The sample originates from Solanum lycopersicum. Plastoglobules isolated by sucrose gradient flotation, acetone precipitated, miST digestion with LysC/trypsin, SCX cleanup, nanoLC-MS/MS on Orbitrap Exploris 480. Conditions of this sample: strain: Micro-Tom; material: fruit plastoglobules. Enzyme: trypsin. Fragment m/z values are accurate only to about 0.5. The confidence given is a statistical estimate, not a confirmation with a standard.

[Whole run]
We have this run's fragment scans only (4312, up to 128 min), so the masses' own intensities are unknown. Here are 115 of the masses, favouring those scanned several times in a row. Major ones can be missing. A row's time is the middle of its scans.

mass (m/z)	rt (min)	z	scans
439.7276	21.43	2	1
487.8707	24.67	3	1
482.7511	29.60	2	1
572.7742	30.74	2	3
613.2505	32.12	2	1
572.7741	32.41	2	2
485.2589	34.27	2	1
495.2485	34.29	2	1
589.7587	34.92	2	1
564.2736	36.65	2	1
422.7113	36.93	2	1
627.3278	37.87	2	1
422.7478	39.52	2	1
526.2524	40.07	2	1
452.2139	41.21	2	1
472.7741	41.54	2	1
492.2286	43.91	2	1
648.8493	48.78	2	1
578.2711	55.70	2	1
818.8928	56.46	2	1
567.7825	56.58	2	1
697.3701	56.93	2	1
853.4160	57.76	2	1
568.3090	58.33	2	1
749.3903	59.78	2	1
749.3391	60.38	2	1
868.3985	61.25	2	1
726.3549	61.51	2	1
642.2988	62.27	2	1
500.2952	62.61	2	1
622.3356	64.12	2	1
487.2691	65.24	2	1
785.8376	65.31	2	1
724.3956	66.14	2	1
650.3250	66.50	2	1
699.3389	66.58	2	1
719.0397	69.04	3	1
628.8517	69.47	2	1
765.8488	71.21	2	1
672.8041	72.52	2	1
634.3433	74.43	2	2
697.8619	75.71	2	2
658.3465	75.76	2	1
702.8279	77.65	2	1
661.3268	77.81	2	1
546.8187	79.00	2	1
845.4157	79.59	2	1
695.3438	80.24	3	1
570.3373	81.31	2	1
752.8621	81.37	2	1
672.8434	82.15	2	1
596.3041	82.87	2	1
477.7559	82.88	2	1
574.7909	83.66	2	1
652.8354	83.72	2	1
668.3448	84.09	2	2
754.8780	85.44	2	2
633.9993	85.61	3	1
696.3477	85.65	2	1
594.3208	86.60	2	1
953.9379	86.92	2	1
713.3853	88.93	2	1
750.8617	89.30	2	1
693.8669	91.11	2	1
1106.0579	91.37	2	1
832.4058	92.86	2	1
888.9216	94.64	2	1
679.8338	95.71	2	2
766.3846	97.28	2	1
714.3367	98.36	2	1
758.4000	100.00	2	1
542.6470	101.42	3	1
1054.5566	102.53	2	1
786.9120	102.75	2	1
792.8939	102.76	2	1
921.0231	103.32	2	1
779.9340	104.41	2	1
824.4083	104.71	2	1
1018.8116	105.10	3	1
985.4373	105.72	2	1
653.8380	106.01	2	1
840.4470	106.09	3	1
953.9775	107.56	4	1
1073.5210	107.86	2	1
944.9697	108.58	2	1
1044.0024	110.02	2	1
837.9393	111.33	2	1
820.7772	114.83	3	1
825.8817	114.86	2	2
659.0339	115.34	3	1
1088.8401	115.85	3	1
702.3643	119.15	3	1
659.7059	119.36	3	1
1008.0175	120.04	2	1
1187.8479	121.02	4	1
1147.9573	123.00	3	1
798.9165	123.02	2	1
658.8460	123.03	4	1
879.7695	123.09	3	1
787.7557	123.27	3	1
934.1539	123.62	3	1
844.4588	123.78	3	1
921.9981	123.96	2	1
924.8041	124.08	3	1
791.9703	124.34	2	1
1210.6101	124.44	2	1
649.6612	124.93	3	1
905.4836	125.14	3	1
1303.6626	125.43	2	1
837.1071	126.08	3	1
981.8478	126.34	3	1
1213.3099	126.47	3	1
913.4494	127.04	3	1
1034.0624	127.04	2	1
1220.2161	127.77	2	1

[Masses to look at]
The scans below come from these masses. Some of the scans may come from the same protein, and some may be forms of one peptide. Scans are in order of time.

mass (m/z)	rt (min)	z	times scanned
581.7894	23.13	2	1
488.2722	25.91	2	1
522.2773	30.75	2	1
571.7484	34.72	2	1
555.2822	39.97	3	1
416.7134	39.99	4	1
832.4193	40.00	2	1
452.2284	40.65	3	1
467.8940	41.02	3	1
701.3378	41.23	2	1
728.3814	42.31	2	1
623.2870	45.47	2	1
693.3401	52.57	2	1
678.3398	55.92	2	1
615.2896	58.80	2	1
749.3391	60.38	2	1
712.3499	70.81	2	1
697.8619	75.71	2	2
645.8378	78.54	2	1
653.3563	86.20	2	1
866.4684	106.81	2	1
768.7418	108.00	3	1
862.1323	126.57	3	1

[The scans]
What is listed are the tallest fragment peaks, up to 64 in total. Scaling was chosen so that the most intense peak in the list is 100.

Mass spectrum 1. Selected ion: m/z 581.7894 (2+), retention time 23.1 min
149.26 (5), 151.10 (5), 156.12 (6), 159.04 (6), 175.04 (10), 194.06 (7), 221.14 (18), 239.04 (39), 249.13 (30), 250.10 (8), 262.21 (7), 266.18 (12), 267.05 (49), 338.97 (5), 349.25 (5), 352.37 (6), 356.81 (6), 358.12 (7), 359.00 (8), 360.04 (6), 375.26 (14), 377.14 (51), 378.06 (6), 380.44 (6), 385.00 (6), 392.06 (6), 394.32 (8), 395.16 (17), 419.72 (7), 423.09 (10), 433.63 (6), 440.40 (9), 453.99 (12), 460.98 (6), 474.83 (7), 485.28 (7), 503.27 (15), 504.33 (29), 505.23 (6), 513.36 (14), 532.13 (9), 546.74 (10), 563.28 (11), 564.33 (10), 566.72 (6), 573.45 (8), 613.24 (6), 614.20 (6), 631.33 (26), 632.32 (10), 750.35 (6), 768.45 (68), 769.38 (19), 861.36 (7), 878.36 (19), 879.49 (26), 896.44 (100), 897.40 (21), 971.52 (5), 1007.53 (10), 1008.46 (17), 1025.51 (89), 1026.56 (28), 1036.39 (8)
Sequences that fit:
1. HEQHQQLSR | 99%
Protein: Oleosin (LOC101268303, A0A3Q7HSP3)
Fragment matches: 175.04 -> y1 | 239.04 -> a2 | 249.13 -> b2-H2O | 262.21 -> y2 | 267.05 -> b2 | 358.12 -> y3-NH3 | 375.26 -> y3 | 377.14 -> b3-H2O | 395.16 -> b3 | 485.28 -> y4-H2O | 503.27 -> y4 | 513.36 -> y8++ | 532.13 -> b4 | 613.24 -> y5-H2O | 631.33 -> y5 | 632.32 -> y5 13C | 750.35 -> y6-H2O | 768.45 -> y6 | 769.38 -> y6 13C | 878.36 -> y7-H2O | 879.49 -> y7-NH3 | 896.44 -> y7 | 897.40 -> y7 13C | 971.52 -> b8-NH3 | 1007.53 -> y8-H2O | 1008.46 -> y8-NH3 | 1025.51 -> y8 | 1026.56 -> y8 13C

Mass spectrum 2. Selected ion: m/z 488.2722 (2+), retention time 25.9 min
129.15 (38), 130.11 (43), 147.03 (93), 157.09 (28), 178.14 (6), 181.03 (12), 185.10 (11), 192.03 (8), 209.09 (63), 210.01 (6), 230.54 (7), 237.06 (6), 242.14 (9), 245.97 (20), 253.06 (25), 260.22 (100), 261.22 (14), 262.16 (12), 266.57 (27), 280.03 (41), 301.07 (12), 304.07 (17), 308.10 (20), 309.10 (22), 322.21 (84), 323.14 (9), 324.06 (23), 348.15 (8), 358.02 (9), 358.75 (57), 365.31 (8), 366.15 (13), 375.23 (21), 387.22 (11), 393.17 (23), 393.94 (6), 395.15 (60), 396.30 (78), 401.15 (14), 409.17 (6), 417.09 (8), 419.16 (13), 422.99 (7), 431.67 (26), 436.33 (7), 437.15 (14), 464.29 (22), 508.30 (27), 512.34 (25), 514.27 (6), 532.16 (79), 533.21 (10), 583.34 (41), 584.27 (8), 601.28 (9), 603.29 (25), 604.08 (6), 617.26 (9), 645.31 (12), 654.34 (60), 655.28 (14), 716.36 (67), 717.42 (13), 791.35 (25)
Sequences that fit:
1. LAHAAHDIK | 99%
Protein: Oleosin (LOC101268303, A0A3Q7HSP3)
Fragment matches: 129.15 -> y1-H2O | 130.11 -> y1-NH3 | 147.03 -> y1 | 157.09 -> a2 | 185.10 -> b2 | 260.22 -> y2 | 322.21 -> b3 | 358.75 -> b7++ | 365.31 -> a4 | 375.23 -> y3 | 393.17 -> b4 | 396.30 -> y7++ | 436.33 -> a5 | 464.29 -> b5 | 512.34 -> y4 | 583.34 -> y5 | 584.27 -> y5 13C | 601.28 -> b6 | 654.34 -> y6 | 655.28 -> y6 13C | 716.36 -> b7 | 717.42 -> b7 13C | 791.35 -> y7

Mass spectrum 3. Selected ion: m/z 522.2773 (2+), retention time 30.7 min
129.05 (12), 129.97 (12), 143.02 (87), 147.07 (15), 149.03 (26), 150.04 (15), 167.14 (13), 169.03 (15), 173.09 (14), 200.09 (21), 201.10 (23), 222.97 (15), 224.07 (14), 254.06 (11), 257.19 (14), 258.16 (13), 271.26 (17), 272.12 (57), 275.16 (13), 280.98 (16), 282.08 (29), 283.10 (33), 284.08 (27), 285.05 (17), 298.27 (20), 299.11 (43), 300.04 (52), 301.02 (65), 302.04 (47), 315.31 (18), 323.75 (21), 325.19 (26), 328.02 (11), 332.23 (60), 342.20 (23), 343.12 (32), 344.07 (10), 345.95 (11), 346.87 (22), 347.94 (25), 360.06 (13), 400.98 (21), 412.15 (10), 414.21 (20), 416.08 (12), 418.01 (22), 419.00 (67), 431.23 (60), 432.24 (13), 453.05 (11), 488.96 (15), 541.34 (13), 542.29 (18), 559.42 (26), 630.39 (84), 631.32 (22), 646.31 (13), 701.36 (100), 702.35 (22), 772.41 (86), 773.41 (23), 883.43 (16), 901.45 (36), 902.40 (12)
Sequences that fit:
1. AAEAAAQVGQK | 99%
Protein: Oleosin (LOC101259407, A0A3Q7J4T9)
Fragment matches: 129.05 -> y1-H2O | 143.02 -> b2 | 147.07 -> y1 | 254.06 -> b3-H2O | 257.19 -> y2-H2O | 272.12 -> b3 | 275.16 -> y2 | 325.19 -> b4-H2O | 332.23 -> y3 | 343.12 -> b4 | 414.21 -> b5 | 431.23 -> y4 | 432.24 -> y4 13C | 542.29 -> y5-NH3 | 559.42 -> y5 | 630.39 -> y6 | 631.32 -> y6 13C | 701.36 -> y7 | 702.35 -> y7 13C | 772.41 -> y8 | 773.41 -> y8 13C | 883.43 -> y9-H2O | 901.45 -> y9 | 902.40 -> y9 13C

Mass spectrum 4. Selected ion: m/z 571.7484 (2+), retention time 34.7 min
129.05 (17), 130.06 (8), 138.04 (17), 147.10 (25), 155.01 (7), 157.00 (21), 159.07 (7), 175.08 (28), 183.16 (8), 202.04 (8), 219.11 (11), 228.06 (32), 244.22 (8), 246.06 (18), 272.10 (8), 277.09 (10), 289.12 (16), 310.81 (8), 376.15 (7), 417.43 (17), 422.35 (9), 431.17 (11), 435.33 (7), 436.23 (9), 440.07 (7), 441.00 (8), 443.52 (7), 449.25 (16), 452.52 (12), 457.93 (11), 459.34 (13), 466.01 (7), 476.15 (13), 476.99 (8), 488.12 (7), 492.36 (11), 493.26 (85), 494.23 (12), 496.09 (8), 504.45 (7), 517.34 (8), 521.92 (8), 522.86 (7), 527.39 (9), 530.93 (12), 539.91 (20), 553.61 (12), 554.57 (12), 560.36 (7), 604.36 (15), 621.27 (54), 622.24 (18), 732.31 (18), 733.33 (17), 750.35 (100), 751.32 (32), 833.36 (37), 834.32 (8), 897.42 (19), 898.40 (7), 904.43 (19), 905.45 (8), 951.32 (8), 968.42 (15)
Sequences that fit:
1. SSAM[Oxidation]EQGFNR | 99%
Protein: AIG1-type G domain-containing protein (A0A3Q7J1E9)
Fragment matches: 147.10 -> a2 | 157.00 -> b2-H2O | 175.08 -> b2 or y1 | 228.06 -> b3-H2O | 246.06 -> b3 | 272.10 -> y2-NH3 | 289.12 -> y2 | 436.23 -> y3 | 449.25 -> y7++ | 493.26 -> y4 | 494.23 -> y4 13C | 621.27 -> y5 | 622.24 -> y5 13C | 732.31 -> y6-H2O | 750.35 -> y6 | 751.32 -> y6 13C | 897.42 -> y7 | 898.40 -> y7 13C | 968.42 -> y8 or b9

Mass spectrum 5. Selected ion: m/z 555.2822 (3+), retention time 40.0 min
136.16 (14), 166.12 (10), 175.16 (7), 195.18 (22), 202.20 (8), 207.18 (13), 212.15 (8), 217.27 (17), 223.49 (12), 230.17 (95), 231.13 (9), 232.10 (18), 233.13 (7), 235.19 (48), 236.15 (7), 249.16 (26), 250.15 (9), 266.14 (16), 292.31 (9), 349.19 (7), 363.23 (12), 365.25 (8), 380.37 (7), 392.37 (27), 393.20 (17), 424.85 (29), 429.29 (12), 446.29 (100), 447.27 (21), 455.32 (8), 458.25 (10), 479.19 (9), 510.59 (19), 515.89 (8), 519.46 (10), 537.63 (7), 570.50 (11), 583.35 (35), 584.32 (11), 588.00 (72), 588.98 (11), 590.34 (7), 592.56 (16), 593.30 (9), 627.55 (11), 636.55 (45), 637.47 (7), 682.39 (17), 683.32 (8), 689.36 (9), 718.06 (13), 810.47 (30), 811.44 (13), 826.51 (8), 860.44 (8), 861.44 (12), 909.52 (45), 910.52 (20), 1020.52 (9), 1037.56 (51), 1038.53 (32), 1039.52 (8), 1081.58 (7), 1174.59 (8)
Sequences that fit:
1. TQYPHQVQVHPSSR | 99%
Protein: Oleosin (LOC101259407, A0A3Q7J4T9)
Fragment matches: 136.16 -> immonium Y | 175.16 -> y1 | 202.20 -> a2 | 212.15 -> b2-H2O | 230.17 -> b2 | 292.31 -> y5++ | 349.19 -> y3 | 365.25 -> a3 | 392.37 -> y10+++ | 424.85 -> y11+++ | 429.29 -> y4-NH3 | 446.29 -> y4 | 447.27 -> y4 13C | 455.32 -> y8++ | 479.19 -> y12+++ | 519.46 -> y9++ | 583.35 -> y5 | 584.32 -> y5 13C | 588.00 -> y10++ | 636.55 -> y11++ | 682.39 -> y6 | 683.32 -> y6 13C | 718.06 -> y12++ | 810.47 -> y7 | 811.44 -> y7 13C | 826.51 -> a7 | 909.52 -> y8 | 910.52 -> y8 13C | 1020.52 -> y9-NH3 | 1037.56 -> y9 | 1038.53 -> y9 13C | 1081.58 -> b9 | 1174.59 -> y10

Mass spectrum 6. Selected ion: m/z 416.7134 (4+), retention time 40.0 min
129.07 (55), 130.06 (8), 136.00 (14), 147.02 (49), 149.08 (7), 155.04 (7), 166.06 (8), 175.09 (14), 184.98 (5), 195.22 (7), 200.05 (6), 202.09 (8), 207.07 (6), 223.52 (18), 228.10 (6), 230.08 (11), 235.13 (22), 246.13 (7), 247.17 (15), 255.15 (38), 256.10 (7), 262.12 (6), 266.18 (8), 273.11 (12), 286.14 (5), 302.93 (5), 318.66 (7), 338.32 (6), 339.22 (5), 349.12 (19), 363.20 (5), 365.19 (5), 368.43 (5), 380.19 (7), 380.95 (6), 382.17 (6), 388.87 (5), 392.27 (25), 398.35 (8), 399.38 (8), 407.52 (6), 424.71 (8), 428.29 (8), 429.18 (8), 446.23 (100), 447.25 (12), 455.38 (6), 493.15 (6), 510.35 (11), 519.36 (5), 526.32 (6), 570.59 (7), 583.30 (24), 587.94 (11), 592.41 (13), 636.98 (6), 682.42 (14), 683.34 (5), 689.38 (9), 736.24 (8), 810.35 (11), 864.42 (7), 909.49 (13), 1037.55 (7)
The same neutral mass as scan 5, at another charge and at about the same time. The peaks in common include scan 5's y6, y7, y8, y8++, y9, y9++, y10++ and y10+++.
Sequences that fit:
1. TQYPHQVQVHPSSR | 99%
Protein: Oleosin (LOC101259407, A0A3Q7J4T9)
Fragment matches: 136.00 -> immonium Y | 175.09 -> y1 | 202.09 -> a2 | 223.52 -> y4++ | 230.08 -> b2 | 262.12 -> y2 | 349.12 -> y3 | 365.19 -> a3 | 392.27 -> y10+++ | 429.18 -> y4-NH3 | 446.23 -> y4 | 447.25 -> y4 13C | 455.38 -> y8++ | 510.35 -> y9-H2O++ | 519.36 -> y9++ | 583.30 -> y5 | 587.94 -> y10++ | 682.42 -> y6 | 683.34 -> y6 13C | 810.35 -> y7 | 909.49 -> y8 | 1037.55 -> y9

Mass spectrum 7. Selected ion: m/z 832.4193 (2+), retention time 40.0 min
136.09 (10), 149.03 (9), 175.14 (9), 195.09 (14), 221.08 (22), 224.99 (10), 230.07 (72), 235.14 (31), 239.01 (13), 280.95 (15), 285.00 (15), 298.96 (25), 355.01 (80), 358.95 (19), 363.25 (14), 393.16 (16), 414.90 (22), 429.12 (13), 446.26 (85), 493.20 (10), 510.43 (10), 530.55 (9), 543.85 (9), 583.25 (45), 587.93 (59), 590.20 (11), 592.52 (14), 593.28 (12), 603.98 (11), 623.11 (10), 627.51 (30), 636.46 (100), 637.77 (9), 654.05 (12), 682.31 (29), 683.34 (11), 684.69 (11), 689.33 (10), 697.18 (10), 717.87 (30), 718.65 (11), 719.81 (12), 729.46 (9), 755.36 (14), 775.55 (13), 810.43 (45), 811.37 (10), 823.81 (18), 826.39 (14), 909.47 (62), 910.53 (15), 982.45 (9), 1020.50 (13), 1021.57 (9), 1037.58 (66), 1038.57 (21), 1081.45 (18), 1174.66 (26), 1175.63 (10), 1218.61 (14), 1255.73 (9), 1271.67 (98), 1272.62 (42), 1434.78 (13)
The same neutral mass as scan 6, at another charge and at about the same time. The peaks in common include that scan's y1, y4, y5, y6, y7, y8, y9 and y10++.
Sequences that fit:
1. TQYPHQVQVHPSSR | 99%
Protein: Oleosin (LOC101259407, A0A3Q7J4T9)
Fragment matches: 136.09 -> immonium Y | 175.14 -> y1 | 230.07 -> b2 | 393.16 -> b3 | 429.12 -> y4-NH3 | 446.26 -> y4 | 510.43 -> y9-H2O++ | 583.25 -> y5 | 587.93 -> y10++ | 627.51 -> y11-H2O++ or b5 | 636.46 -> y11++ | 682.31 -> y6 | 683.34 -> y6 13C | 717.87 -> y12++ | 755.36 -> b6 | 810.43 -> y7 | 811.37 -> y7 13C | 826.39 -> a7 | 909.47 -> y8 | 910.53 -> y8 13C | 982.45 -> b8 | 1020.50 -> y9-NH3 | 1021.57 -> y9-NH3 13C | 1037.58 -> y9 | 1038.57 -> y9 13C | 1081.45 -> b9 | 1174.66 -> y10 | 1175.63 -> y10 13C | 1218.61 -> b10 | 1271.67 -> y11 | 1272.62 -> y11 13C | 1434.78 -> y12

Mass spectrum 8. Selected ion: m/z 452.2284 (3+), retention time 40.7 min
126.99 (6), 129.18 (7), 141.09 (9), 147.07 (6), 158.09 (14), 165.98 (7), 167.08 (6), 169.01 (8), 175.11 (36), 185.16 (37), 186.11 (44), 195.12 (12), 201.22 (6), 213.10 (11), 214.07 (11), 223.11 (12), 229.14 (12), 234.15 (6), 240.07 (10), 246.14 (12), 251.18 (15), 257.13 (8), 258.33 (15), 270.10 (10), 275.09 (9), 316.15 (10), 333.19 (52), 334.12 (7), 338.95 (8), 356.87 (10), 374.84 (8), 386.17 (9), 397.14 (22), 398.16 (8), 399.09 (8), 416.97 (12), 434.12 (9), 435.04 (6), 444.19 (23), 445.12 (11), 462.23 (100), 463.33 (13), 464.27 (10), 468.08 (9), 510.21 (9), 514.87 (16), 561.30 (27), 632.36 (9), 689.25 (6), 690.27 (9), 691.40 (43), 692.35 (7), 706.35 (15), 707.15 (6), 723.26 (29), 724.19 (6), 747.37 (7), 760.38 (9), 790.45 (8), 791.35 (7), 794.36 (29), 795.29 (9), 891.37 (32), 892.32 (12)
Sequences that fit:
1. NVIHGSDAVESAR | 99%
Protein: Nucleoside diphosphate kinase (NDK, A0A3Q7F3S0)
Fragment matches: 158.09 -> y1-NH3 | 175.11 -> y1 | 186.11 -> a2 | 214.07 -> b2 | 229.14 -> y2-NH3 | 246.14 -> y2 | 316.15 -> y3-NH3 | 333.19 -> y3 | 444.19 -> y4-H2O | 462.23 -> y4 | 463.33 -> y4 13C | 514.87 -> y10++ | 561.30 -> y5 | 632.36 -> y6 | 723.26 -> b7 | 724.19 -> b7 13C | 747.37 -> y7 | 794.36 -> b8 | 795.29 -> b8 13C | 891.37 -> y9 | 892.32 -> y9 13C

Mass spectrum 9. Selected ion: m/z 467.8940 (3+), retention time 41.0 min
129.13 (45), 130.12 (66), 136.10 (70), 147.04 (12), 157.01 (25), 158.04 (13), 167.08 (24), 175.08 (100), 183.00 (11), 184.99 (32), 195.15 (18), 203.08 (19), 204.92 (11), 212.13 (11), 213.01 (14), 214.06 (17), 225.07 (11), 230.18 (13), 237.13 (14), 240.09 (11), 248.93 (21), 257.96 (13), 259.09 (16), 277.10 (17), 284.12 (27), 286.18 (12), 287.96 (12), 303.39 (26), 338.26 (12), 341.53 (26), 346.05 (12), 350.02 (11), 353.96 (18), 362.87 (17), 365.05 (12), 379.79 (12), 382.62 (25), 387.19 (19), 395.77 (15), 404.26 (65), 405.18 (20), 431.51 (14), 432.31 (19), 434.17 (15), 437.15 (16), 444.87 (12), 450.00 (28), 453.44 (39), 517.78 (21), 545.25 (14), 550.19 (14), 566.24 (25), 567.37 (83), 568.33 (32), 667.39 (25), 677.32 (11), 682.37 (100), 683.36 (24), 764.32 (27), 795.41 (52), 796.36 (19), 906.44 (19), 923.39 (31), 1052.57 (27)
Sequences that fit:
1. TTM[Oxidation]EQLDYTKR | 99%
Protein: Oleosin (LOC101259407, A0A3Q7J4T9)
Fragment matches: 136.10 -> immonium Y | 175.08 -> y1 or a2 | 203.08 -> b2 | 284.12 -> y4++ | 286.18 -> y2-NH3 | 404.26 -> y3 | 405.18 -> y3 13C | 453.44 -> y7-H2O++ | 550.19 -> b9++ | 567.37 -> y4 | 568.33 -> y4 13C | 682.37 -> y5 | 683.36 -> y5 13C | 795.41 -> y6 | 796.36 -> y6 13C | 906.44 -> y7-NH3 | 923.39 -> y7 | 1052.57 -> y8

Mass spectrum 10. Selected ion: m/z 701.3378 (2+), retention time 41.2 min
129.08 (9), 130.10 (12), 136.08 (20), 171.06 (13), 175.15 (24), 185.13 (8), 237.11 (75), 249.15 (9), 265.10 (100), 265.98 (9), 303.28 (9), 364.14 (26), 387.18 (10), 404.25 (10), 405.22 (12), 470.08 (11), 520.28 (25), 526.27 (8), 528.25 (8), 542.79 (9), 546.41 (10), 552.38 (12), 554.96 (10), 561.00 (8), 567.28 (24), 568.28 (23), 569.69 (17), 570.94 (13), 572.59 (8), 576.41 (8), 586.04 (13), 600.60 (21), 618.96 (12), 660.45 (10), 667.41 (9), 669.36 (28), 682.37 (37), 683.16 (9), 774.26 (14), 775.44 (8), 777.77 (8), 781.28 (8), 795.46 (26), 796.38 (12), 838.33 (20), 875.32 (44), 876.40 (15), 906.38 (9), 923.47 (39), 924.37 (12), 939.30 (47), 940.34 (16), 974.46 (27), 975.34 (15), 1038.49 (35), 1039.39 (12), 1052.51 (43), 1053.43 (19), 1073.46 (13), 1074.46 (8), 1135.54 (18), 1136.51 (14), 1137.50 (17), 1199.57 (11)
The same neutral mass as scan 9, at another charge and at about the same time. The peaks in common include that scan's y3, y4, y5, y6, y7 and y8.
Sequences that fit:
1. TTM[Oxidation]EQLDYTKR | 99%
Protein: Oleosin (LOC101259407, A0A3Q7J4T9)
Fragment matches: 136.08 -> immonium Y | 175.15 -> y1 or a2 | 185.13 -> b2-H2O | 303.28 -> y2 | 404.25 -> y3 | 567.28 -> y4 | 682.37 -> y5 | 795.46 -> y6 | 796.38 -> y6 13C | 923.47 -> y7 | 924.37 -> y7 13C | 1052.51 -> y8 | 1053.43 -> y8 13C | 1199.57 -> y9

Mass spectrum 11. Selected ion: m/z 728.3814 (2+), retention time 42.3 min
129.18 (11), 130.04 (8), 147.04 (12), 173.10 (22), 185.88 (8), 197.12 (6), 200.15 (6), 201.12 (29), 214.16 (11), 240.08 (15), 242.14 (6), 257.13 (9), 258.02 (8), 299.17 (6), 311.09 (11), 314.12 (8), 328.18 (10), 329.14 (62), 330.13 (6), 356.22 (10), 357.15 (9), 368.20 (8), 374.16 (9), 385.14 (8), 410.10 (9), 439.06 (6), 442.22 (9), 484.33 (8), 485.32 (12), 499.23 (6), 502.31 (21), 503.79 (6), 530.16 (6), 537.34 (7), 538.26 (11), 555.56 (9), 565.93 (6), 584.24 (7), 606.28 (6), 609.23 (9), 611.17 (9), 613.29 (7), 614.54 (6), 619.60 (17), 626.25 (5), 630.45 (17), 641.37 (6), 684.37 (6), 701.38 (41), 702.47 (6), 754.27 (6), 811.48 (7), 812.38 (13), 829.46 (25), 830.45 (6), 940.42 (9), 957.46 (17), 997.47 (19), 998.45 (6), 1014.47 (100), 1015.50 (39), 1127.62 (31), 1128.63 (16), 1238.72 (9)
Sequences that fit:
1. AEQLGQQAQQQVK | 99%
Protein: Oleosin (LOC101268303, A0A3Q7HSP3)
Fragment matches: 129.18 -> y1-H2O | 147.04 -> y1 | 173.10 -> a2 | 201.12 -> b2 | 311.09 -> b3-H2O | 329.14 -> b3 | 356.22 -> y3-H2O | 374.16 -> y3 | 442.22 -> b4 | 484.33 -> y4-H2O | 485.32 -> y4-NH3 | 499.23 -> b5 | 502.31 -> y4 | 609.23 -> b6-H2O | 613.29 -> y5-NH3 | 630.45 -> y5 | 684.37 -> y6-NH3 | 701.38 -> y6 | 702.47 -> y6 13C | 811.48 -> y7-H2O | 812.38 -> y7-NH3 | 829.46 -> y7 | 830.45 -> y7 13C | 940.42 -> y8-NH3 | 957.46 -> y8 | 997.47 -> y9-NH3 | 998.45 -> y9-NH3 13C | 1014.47 -> y9 | 1015.50 -> y9 13C | 1127.62 -> y10 | 1128.63 -> y10 13C | 1238.72 -> y11-NH3

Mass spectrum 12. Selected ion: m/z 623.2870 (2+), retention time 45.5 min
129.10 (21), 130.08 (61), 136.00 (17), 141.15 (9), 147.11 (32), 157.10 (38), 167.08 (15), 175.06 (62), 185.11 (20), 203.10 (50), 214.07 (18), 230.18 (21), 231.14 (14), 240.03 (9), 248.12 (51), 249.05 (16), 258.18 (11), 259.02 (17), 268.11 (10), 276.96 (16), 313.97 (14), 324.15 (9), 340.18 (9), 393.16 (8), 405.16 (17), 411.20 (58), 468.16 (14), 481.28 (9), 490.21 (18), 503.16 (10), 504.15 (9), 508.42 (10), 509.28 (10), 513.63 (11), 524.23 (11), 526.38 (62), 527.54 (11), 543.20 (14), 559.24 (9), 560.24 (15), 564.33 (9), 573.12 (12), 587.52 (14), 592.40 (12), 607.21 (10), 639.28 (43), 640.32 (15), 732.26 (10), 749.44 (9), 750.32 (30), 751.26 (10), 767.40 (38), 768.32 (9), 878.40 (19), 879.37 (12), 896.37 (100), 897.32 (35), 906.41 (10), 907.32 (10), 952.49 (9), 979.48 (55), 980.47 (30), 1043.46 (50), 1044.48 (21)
Relative to scan 9, the neutral mass is about 156.10 Da lighter. Recurring here: scan 9's b2. Moved by the same mass: that scan's y3 to 248.12 (y2 here), y4 to 411.20 (y3 here), y5 to 526.38 (y4 here), y6 to 639.28 (y5 here), y7 to 767.40 (y6 here).
Sequences that fit:
1. TTM[Oxidation]EQLDYTK | 99%
Protein: Oleosin (LOC101259407, A0A3Q7J4T9)
Fragment matches: 129.10 -> y1-H2O | 130.08 -> y1-NH3 | 136.00 -> immonium Y | 147.11 -> y1 | 175.06 -> a2 | 185.11 -> b2-H2O | 203.10 -> b2 | 230.18 -> y2-H2O | 248.12 -> y2 | 393.16 -> y3-H2O | 411.20 -> y3 | 526.38 -> y4 | 527.54 -> y4 13C | 607.21 -> b5 | 639.28 -> y5 | 640.32 -> y5 13C | 750.32 -> y6-NH3 | 751.26 -> y6-NH3 13C | 767.40 -> y6 | 768.32 -> y6 13C | 878.40 -> y7-H2O | 896.37 -> y7 | 897.32 -> y7 13C | 1043.46 -> y8 | 1044.48 -> y8 13C

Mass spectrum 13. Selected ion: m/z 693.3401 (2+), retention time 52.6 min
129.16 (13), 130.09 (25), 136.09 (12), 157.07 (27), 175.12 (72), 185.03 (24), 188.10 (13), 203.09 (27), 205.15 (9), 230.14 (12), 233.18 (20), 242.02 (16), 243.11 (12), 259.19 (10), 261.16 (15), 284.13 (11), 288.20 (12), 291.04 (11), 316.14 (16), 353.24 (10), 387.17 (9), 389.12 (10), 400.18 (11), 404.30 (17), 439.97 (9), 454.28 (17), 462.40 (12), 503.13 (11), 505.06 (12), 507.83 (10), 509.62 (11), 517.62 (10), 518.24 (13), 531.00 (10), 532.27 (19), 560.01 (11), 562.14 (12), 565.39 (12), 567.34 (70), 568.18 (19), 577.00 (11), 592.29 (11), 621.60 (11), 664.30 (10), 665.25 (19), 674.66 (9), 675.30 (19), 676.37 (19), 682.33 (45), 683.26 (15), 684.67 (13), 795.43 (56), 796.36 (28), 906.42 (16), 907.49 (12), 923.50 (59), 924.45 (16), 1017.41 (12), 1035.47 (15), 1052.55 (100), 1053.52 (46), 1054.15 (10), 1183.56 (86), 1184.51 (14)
Compared with scan 9, this peptide measures about 15.99 Da lighter. Recurring here: scan 9's b2, y3, y4, y5, y6, y7 and y8.
Sequences that fit:
1. TTMEQLDYTKR | 99%
Protein: Oleosin (LOC101259407, A0A3Q7J4T9)
Fragment matches: 136.09 -> immonium Y | 157.07 -> y1-H2O | 175.12 -> y1 or a2 | 185.03 -> b2-H2O | 203.09 -> b2 | 316.14 -> b3-H2O | 404.30 -> y3 | 462.40 -> y7++ | 567.34 -> y4 | 568.18 -> y4 13C | 592.29 -> y9++ | 664.30 -> y5-H2O | 682.33 -> y5 | 683.26 -> y5 13C | 795.43 -> y6 | 796.36 -> y6 13C | 906.42 -> y7-NH3 | 907.49 -> y7-NH3 13C | 923.50 -> y7 | 924.45 -> y7 13C | 1035.47 -> y8-NH3 | 1052.55 -> y8 | 1053.52 -> y8 13C | 1183.56 -> y9 | 1184.51 -> y9 13C

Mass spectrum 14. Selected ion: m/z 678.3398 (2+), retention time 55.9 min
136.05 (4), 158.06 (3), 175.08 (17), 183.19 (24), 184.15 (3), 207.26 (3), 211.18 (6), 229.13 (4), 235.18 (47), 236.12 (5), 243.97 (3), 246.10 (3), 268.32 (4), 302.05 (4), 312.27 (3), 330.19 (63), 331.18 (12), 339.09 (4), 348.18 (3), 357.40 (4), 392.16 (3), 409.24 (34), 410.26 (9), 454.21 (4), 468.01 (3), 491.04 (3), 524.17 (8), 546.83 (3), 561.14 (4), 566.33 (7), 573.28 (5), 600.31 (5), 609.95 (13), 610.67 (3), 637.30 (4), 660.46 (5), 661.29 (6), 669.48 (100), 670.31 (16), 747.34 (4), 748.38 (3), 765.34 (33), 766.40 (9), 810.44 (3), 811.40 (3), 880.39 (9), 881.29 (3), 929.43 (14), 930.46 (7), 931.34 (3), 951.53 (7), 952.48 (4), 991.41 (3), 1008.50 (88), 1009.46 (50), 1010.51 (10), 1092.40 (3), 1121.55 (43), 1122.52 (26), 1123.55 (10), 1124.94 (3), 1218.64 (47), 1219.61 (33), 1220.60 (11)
Sequences that fit:
1. HPIGADQLDYAR | 99%
Protein: Oleosin (LOC101268303, A0A3Q7HSP3)
Fragment matches: 136.05 -> immonium Y | 158.06 -> y1-NH3 | 175.08 -> y1 | 207.26 -> a2 | 229.13 -> y2-NH3 | 235.18 -> b2 | 246.10 -> y2 | 330.19 -> b3-H2O | 348.18 -> b3 | 392.16 -> y3-NH3 | 409.24 -> y3 | 410.26 -> y3 13C | 524.17 -> y4 | 573.28 -> b6-H2O | 609.95 -> y11++ | 637.30 -> y5 | 669.48 -> precursor-H2O++ | 747.34 -> y6-H2O | 765.34 -> y6 | 766.40 -> y6 13C | 880.39 -> y7 | 881.29 -> y7 13C | 929.43 -> b9-H2O | 951.53 -> y8 | 952.48 -> y8 13C | 991.41 -> y9-NH3 | 1008.50 -> y9 | 1009.46 -> y9 13C | 1121.55 -> y10 | 1122.52 -> y10 13C | 1218.64 -> y11 | 1219.61 -> y11 13C

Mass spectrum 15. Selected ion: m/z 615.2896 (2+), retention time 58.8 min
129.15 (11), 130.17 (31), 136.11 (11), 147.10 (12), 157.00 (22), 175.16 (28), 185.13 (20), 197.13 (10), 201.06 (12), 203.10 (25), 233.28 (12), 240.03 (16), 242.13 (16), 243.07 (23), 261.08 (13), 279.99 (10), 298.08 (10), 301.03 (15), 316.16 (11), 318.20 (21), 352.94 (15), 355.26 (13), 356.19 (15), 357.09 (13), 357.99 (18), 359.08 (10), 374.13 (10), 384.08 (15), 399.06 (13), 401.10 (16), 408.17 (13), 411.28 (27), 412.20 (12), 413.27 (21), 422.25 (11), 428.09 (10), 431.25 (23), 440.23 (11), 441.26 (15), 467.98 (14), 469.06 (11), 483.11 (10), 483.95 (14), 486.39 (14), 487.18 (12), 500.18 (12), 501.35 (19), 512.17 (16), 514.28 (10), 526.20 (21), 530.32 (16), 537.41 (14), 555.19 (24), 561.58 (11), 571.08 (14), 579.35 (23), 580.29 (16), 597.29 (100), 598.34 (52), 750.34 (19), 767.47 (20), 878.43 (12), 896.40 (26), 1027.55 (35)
Relative to scan 12, this peptide measures about 15.99 Da lighter. Recurring here: scan 12's b2, y1, y3, y4, y6 and y7. Shifted by that mass: that scan's y8 to 1027.55.
Sequences that fit:
1. TTMEQLDYTK | 99%
Protein: Oleosin (LOC101259407, A0A3Q7J4T9)
Fragment matches: 129.15 -> y1-H2O | 130.17 -> y1-NH3 | 136.11 -> immonium Y | 147.10 -> y1 | 175.16 -> a2 | 185.13 -> b2-H2O | 203.10 -> b2 | 316.16 -> b3-H2O | 411.28 -> y3 | 514.28 -> y8++ | 526.20 -> y4 | 767.47 -> y6 | 896.40 -> y7 | 1027.55 -> y8

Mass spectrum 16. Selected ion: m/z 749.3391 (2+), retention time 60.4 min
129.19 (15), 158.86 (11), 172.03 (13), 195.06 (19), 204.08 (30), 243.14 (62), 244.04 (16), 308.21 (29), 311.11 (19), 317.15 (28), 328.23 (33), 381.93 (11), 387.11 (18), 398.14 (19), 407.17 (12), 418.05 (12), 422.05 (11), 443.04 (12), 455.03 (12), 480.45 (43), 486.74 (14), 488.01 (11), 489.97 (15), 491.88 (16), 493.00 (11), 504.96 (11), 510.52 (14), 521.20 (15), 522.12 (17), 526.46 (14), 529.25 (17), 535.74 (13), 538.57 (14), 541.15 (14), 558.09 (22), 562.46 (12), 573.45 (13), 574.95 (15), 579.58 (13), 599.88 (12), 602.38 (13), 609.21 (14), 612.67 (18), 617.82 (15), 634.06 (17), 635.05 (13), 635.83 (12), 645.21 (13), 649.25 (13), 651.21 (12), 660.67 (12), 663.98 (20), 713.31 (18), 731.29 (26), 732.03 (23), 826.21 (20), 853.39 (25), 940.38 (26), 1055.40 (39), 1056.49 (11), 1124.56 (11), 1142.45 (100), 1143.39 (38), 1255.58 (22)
Sequences that fit:
1. AGNLSDSDEEYLGK | 99%
Protein: Steroid nuclear receptor, ligand-binding (LOC101255644, A0A3Q7FBW7)
Fragment matches: 204.08 -> y2 | 243.14 -> b3 | 317.15 -> y3 | 328.23 -> a4 | 443.04 -> b5 | 480.45 -> y4 | 541.15 -> b6-NH3 | 558.09 -> b6 | 609.21 -> y5 | 645.21 -> b7 | 853.39 -> y7 | 940.38 -> y8 | 1055.40 -> y9 | 1056.49 -> y9 13C | 1142.45 -> y10 | 1143.39 -> y10 13C | 1255.58 -> y11

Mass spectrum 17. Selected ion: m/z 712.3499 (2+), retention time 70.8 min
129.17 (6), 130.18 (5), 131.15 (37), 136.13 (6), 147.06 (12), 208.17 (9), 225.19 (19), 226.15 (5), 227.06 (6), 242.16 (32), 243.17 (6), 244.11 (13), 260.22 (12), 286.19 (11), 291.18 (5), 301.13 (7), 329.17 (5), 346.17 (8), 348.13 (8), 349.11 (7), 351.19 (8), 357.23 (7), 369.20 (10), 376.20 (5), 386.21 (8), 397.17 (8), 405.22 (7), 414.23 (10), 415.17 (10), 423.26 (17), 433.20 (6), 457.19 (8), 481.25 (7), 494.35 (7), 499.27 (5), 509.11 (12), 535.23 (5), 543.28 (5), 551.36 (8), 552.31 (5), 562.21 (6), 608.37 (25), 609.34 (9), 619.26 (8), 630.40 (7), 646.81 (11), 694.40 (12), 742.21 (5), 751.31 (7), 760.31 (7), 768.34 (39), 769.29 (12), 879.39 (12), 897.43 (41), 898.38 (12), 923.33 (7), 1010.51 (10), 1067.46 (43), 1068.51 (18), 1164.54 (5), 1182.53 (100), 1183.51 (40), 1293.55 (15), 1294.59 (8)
Sequences that fit:
1. LQDGLEC[Carbamidomethyl]GGAYIK | 99%
Protein: Calnexin (A0A3Q7FU78)
Fragment matches: 129.17 -> y1-H2O | 136.13 -> immonium Y | 147.06 -> y1 | 225.19 -> b2-NH3 | 242.16 -> b2 | 260.22 -> y2 | 329.17 -> a3 | 357.23 -> b3 | 386.21 -> a4 | 397.17 -> b4-NH3 | 405.22 -> y3-H2O | 414.23 -> b4 | 423.26 -> y3 | 494.35 -> y4 | 499.27 -> a5 | 551.36 -> y5 | 608.37 -> y6 | 609.34 -> y6 13C | 646.81 -> y12-H2O++ | 751.31 -> y7-NH3 | 768.34 -> y7 | 769.29 -> y7 13C | 879.39 -> y8-H2O | 897.43 -> y8 | 898.38 -> y8 13C | 1010.51 -> y9 | 1067.46 -> y10 | 1068.51 -> y10 13C | 1182.53 -> y11 | 1183.51 -> y11 13C | 1293.55 -> y12-NH3 | 1294.59 -> y12-NH3 13C

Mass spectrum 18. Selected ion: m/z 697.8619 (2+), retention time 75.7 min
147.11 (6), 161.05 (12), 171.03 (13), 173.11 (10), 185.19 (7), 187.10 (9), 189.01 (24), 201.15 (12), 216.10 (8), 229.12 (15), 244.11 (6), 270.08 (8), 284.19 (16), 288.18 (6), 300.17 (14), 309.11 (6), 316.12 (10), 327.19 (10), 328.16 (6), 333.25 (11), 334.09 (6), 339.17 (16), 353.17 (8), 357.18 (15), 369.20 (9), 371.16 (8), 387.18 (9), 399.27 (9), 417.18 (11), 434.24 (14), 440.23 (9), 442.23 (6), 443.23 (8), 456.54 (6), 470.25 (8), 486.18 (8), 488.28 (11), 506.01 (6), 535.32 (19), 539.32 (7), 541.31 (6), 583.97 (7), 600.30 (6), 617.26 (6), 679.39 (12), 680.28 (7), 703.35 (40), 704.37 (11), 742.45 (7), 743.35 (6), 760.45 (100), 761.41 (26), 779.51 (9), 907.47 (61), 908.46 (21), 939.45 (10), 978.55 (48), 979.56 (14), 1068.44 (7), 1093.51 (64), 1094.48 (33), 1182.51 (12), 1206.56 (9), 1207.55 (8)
Sequences that fit:
1. TSIDAFGPATTSVK | 99%
Protein: AIG1-type G domain-containing protein (A0A3Q7J1E9)
Fragment matches: 147.11 -> y1 | 161.05 -> a2 | 171.03 -> b2-H2O | 189.01 -> b2 | 229.12 -> y2-NH3 | 284.19 -> b3-H2O | 316.12 -> y3-NH3 | 333.25 -> y3 | 399.27 -> b4-H2O | 417.18 -> b4 | 434.24 -> y4 | 470.25 -> b5-H2O | 488.28 -> b5 | 535.32 -> y5 | 617.26 -> b6-H2O | 703.35 -> y7 | 704.37 -> y7 13C | 742.45 -> y8-H2O | 760.45 -> y8 | 761.41 -> y8 13C | 907.47 -> y9 | 908.46 -> y9 13C | 978.55 -> y10 | 979.56 -> y10 13C | 1093.51 -> y11 | 1094.48 -> y11 13C | 1206.56 -> y12 | 1207.55 -> y12 13C

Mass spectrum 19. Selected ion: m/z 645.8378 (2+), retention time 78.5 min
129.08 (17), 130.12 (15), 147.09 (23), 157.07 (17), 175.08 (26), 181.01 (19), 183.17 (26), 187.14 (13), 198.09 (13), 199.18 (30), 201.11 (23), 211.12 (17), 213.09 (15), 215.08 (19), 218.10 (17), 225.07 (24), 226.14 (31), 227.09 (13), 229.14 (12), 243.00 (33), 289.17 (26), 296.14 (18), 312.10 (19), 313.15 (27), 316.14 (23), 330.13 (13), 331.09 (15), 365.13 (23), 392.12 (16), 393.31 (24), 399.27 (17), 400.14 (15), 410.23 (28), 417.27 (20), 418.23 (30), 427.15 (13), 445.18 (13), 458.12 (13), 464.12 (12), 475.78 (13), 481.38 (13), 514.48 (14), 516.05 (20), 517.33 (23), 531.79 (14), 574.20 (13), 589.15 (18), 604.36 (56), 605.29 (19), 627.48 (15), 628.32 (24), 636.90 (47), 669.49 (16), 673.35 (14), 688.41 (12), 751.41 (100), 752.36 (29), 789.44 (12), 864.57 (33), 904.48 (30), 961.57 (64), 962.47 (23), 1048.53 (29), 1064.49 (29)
Sequences that fit:
1. QNSPLFSVEAAK | 99%
Protein: AIG1-type G domain-containing protein (A0A3Q7J1E9)
Fragment matches: 129.08 -> y1-H2O | 147.09 -> y1 | 201.11 -> y2-NH3 | 215.08 -> a2 | 218.10 -> y2 | 225.07 -> b2-H2O | 226.14 -> b2-NH3 | 243.00 -> b2 | 289.17 -> y3 | 312.10 -> b3-H2O | 313.15 -> b3-NH3 | 330.13 -> b3 | 399.27 -> a4 | 410.23 -> b4-NH3 | 418.23 -> y4 | 427.15 -> b4 | 481.38 -> y9++ | 517.33 -> y5 | 604.36 -> y6 | 605.29 -> y6 13C | 636.90 -> precursor-H2O++ | 751.41 -> y7 | 752.36 -> y7 13C | 864.57 -> y8 | 961.57 -> y9 | 962.47 -> y9 13C | 1048.53 -> y10

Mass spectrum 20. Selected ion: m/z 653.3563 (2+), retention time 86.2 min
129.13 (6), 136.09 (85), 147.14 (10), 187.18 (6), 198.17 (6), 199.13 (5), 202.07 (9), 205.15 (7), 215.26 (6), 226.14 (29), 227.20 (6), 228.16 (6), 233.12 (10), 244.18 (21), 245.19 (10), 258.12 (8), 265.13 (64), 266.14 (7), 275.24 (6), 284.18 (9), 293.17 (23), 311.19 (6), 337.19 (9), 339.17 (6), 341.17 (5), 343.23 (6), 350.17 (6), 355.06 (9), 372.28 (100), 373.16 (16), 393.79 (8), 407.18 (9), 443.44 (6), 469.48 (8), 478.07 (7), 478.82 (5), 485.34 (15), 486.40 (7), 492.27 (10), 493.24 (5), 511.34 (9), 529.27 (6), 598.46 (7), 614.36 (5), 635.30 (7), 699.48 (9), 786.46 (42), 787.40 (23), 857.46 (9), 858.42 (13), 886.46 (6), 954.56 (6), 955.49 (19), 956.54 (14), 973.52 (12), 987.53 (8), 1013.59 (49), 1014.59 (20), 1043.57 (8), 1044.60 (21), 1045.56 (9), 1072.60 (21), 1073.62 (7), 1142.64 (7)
Sequences that fit:
1. YEGGISTLLPQK | 99%
Protein: Oleosin (LOC101259407, A0A3Q7J4T9)
Fragment matches: 129.13 -> y1-H2O | 147.14 -> y1 | 258.12 -> y2-NH3 | 265.13 -> a2 | 275.24 -> y2 | 293.17 -> b2 | 350.17 -> b3 | 372.28 -> y3 | 373.16 -> y3 13C | 393.79 -> y7++ | 407.18 -> b4 | 485.34 -> y4 | 486.40 -> y4 13C | 492.27 -> a5 | 598.46 -> y5 | 699.48 -> y6 | 786.46 -> y7 | 787.40 -> y7 13C | 1013.59 -> y10 | 1014.59 -> y10 13C

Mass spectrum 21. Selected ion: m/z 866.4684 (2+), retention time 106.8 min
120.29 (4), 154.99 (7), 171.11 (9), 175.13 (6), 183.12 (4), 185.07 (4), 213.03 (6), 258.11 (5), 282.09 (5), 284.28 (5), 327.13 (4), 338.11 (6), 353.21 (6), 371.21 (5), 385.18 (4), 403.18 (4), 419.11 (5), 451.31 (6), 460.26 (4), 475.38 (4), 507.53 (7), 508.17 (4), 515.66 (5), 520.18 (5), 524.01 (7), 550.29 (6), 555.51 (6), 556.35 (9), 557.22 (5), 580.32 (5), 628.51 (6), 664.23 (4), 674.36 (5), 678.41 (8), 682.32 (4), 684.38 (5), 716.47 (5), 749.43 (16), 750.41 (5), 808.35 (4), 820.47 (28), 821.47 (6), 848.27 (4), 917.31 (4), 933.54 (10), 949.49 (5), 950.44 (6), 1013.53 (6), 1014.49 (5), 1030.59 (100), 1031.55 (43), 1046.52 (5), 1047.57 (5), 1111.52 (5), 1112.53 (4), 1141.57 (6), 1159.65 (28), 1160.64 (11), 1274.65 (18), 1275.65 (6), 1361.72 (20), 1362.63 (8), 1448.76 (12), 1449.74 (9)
Sequences that fit:
1. LGLSSDEPIAAQVLYR | 99%
Protein: AIG1-type G domain-containing protein (A0A3Q7J1E9)
Fragment matches: 171.11 -> b2 | 175.13 -> y1 | 284.28 -> b3 | 338.11 -> y2 | 353.21 -> b4-H2O | 371.21 -> b4 | 451.31 -> y3 | 550.29 -> y4 | 556.35 -> b6-NH3 | 580.32 -> y10++ | 674.36 -> a7 | 678.41 -> y5 | 684.38 -> b7-H2O | 749.43 -> y6 | 750.41 -> y6 13C | 820.47 -> y7 | 821.47 -> y7 13C | 933.54 -> y8 | 1013.53 -> y9-NH3 | 1014.49 -> y9-NH3 13C | 1030.59 -> y9 | 1031.55 -> y9 13C | 1141.57 -> y10-H2O | 1159.65 -> y10 | 1160.64 -> y10 13C | 1274.65 -> y11 | 1275.65 -> y11 13C | 1361.72 -> y12 | 1362.63 -> y12 13C | 1448.76 -> y13 | 1449.74 -> y13 13C

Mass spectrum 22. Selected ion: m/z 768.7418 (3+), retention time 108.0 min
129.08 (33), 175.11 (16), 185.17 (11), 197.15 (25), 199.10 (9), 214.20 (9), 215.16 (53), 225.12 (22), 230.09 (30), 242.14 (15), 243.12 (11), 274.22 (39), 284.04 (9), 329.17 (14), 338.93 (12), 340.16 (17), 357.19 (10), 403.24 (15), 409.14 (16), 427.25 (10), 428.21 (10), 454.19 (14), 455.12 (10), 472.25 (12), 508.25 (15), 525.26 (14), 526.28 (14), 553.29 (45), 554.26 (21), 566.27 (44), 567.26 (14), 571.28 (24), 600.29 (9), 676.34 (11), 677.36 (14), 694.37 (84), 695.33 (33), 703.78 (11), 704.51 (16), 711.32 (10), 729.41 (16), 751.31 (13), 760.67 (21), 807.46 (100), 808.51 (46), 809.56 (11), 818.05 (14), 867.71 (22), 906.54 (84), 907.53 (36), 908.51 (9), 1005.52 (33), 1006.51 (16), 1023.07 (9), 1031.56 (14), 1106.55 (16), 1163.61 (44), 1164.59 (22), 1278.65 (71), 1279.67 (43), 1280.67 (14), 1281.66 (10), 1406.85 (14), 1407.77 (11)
Sequences that fit:
1. ELDNVVDLKDGTVVLQYEVR | 99%
Protein: Calnexin (A0A3Q7FU78)
Fragment matches: 175.11 -> y1 | 215.16 -> a2 | 225.12 -> b2-H2O | 274.22 -> y2 | 340.16 -> b3-H2O | 403.24 -> y3 | 454.19 -> b4-H2O | 472.25 -> b4 | 553.29 -> b5-H2O | 566.27 -> y4 | 567.26 -> y4 13C | 571.28 -> b5 | 600.29 -> b11++ | 676.34 -> y5-H2O | 677.36 -> y5-NH3 | 694.37 -> y5 | 695.33 -> y5 13C | 703.78 -> y12++ | 760.67 -> y13++ | 807.46 -> y6 | 808.51 -> y6 13C | 818.05 -> y14++ | 867.71 -> y15++ | 906.54 -> y7 | 907.53 -> y7 13C | 1005.52 -> y8 | 1006.51 -> y8 13C | 1031.56 -> y18++ | 1106.55 -> y9 | 1163.61 -> y10 | 1164.59 -> y10 13C | 1278.65 -> y11 | 1279.67 -> y11 13C | 1406.85 -> y12 | 1407.77 -> y12 13C

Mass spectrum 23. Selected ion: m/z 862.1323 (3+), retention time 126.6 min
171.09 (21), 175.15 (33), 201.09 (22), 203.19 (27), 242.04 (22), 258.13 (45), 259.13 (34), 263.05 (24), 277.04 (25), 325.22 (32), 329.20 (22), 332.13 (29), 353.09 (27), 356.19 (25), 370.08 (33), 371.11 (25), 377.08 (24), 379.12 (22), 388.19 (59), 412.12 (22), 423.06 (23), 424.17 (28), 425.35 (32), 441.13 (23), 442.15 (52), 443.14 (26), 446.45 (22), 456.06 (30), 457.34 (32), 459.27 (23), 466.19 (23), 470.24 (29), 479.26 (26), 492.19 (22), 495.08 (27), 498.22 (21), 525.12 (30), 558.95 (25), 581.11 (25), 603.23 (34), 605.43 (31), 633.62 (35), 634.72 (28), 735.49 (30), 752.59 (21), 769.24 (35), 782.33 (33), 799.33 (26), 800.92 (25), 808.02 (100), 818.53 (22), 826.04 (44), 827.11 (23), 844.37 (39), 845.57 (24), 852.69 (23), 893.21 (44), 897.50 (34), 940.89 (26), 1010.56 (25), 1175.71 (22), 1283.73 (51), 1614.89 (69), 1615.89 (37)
Sequences that fit:
1. DSGQVISIGLPAYC[Carbamidomethyl]ILQTLIHSAK | 90%
Protein: Steroid nuclear receptor, ligand-binding (LOC101255644, A0A3Q7FBW7)
Fragment matches: 175.15 -> a2 | 201.09 -> y2-NH3 | 203.19 -> b2 | 242.04 -> b3-H2O | 388.19 -> b4 | 424.17 -> y4-H2O | 442.15 -> y4 | 470.24 -> b5-NH3 | 633.62 -> y17+++ | 808.02 -> y14++ | 844.37 -> b16++ | 893.21 -> y16++ | 897.50 -> y8 | 1010.56 -> y9 | 1283.73 -> y11 | 1614.89 -> y14 | 1615.89 -> y14 13C

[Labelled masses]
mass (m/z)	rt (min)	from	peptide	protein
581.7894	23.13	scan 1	HEQHQQLSR	Oleosin (A0A3Q7HSP3)
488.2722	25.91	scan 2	LAHAAHDIK	Oleosin (A0A3Q7HSP3)
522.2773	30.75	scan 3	AAEAAAQVGQK	Oleosin (A0A3Q7J4T9)
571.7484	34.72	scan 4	SSAM[Oxidation]EQGFNR	AIG1-type G domain-containing protein (A0A3Q7J1E9)
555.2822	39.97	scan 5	TQYPHQVQVHPSSR	Oleosin (A0A3Q7J4T9)
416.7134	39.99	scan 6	TQYPHQVQVHPSSR	Oleosin (A0A3Q7J4T9)
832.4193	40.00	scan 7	TQYPHQVQVHPSSR	Oleosin (A0A3Q7J4T9)
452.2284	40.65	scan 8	NVIHGSDAVESAR	NDK
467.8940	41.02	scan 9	TTM[Oxidation]EQLDYTKR	Oleosin (A0A3Q7J4T9)
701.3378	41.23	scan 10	TTM[Oxidation]EQLDYTKR	Oleosin (A0A3Q7J4T9)
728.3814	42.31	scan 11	AEQLGQQAQQQVK	Oleosin (A0A3Q7HSP3)
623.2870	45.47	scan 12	TTM[Oxidation]EQLDYTK	Oleosin (A0A3Q7J4T9)
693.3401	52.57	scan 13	TTMEQLDYTKR	Oleosin (A0A3Q7J4T9)
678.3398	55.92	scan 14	HPIGADQLDYAR	Oleosin (A0A3Q7HSP3)
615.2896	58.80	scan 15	TTMEQLDYTK	Oleosin (A0A3Q7J4T9)
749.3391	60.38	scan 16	AGNLSDSDEEYLGK	Steroid nuclear receptor, ligand-binding (A0A3Q7FBW7)
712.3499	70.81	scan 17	LQDGLEC[Carbamidomethyl]GGAYIK	Calnexin (A0A3Q7FU78)
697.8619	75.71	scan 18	TSIDAFGPATTSVK	AIG1-type G domain-containing protein (A0A3Q7J1E9)
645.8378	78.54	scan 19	QNSPLFSVEAAK	AIG1-type G domain-containing protein (A0A3Q7J1E9)
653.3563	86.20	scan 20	YEGGISTLLPQK	Oleosin (A0A3Q7J4T9)
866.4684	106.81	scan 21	LGLSSDEPIAAQVLYR	AIG1-type G domain-containing protein (A0A3Q7J1E9)
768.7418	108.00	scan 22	ELDNVVDLKDGTVVLQYEVR	Calnexin (A0A3Q7FU78)
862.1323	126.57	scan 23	DSGQVISIGLPAYC[Carbamidomethyl]ILQTLIHSAK	Steroid nuclear receptor, ligand-binding (A0A3Q7FBW7)

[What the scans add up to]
- Scans 1, 2, 11 and 14: 4 peptides of Oleosin (LOC101268303, A0A3Q7HSP3). These scans cover residues 9-17, 100-111, 114-122 and 125-137 of its 140 residues.
- Scans 3, 5, 6, 7, 9, 10, 12, 13, 15 and 20: 5 peptides of Oleosin (LOC101259407, A0A3Q7J4T9). These scans cover residues 7-32, 121-131 and 137-147 of its 172 residues.
- Scans 4, 18, 19 and 21: 4 peptides of AIG1-type G domain-containing protein (A0A3Q7J1E9). These scans cover residues 82-97, 105-116, 159-172 and 193-202 of its 749 residues.
- Scans 16 and 23: 2 peptides of Steroid nuclear receptor, ligand-binding (LOC101255644, A0A3Q7FBW7). These scans cover residues 390-413 and 455-468 of its 587 residues.
- Scans 17 and 22: 2 peptides of Calnexin (A0A3Q7FU78). These scans cover residues 315-347 of its 748 residues.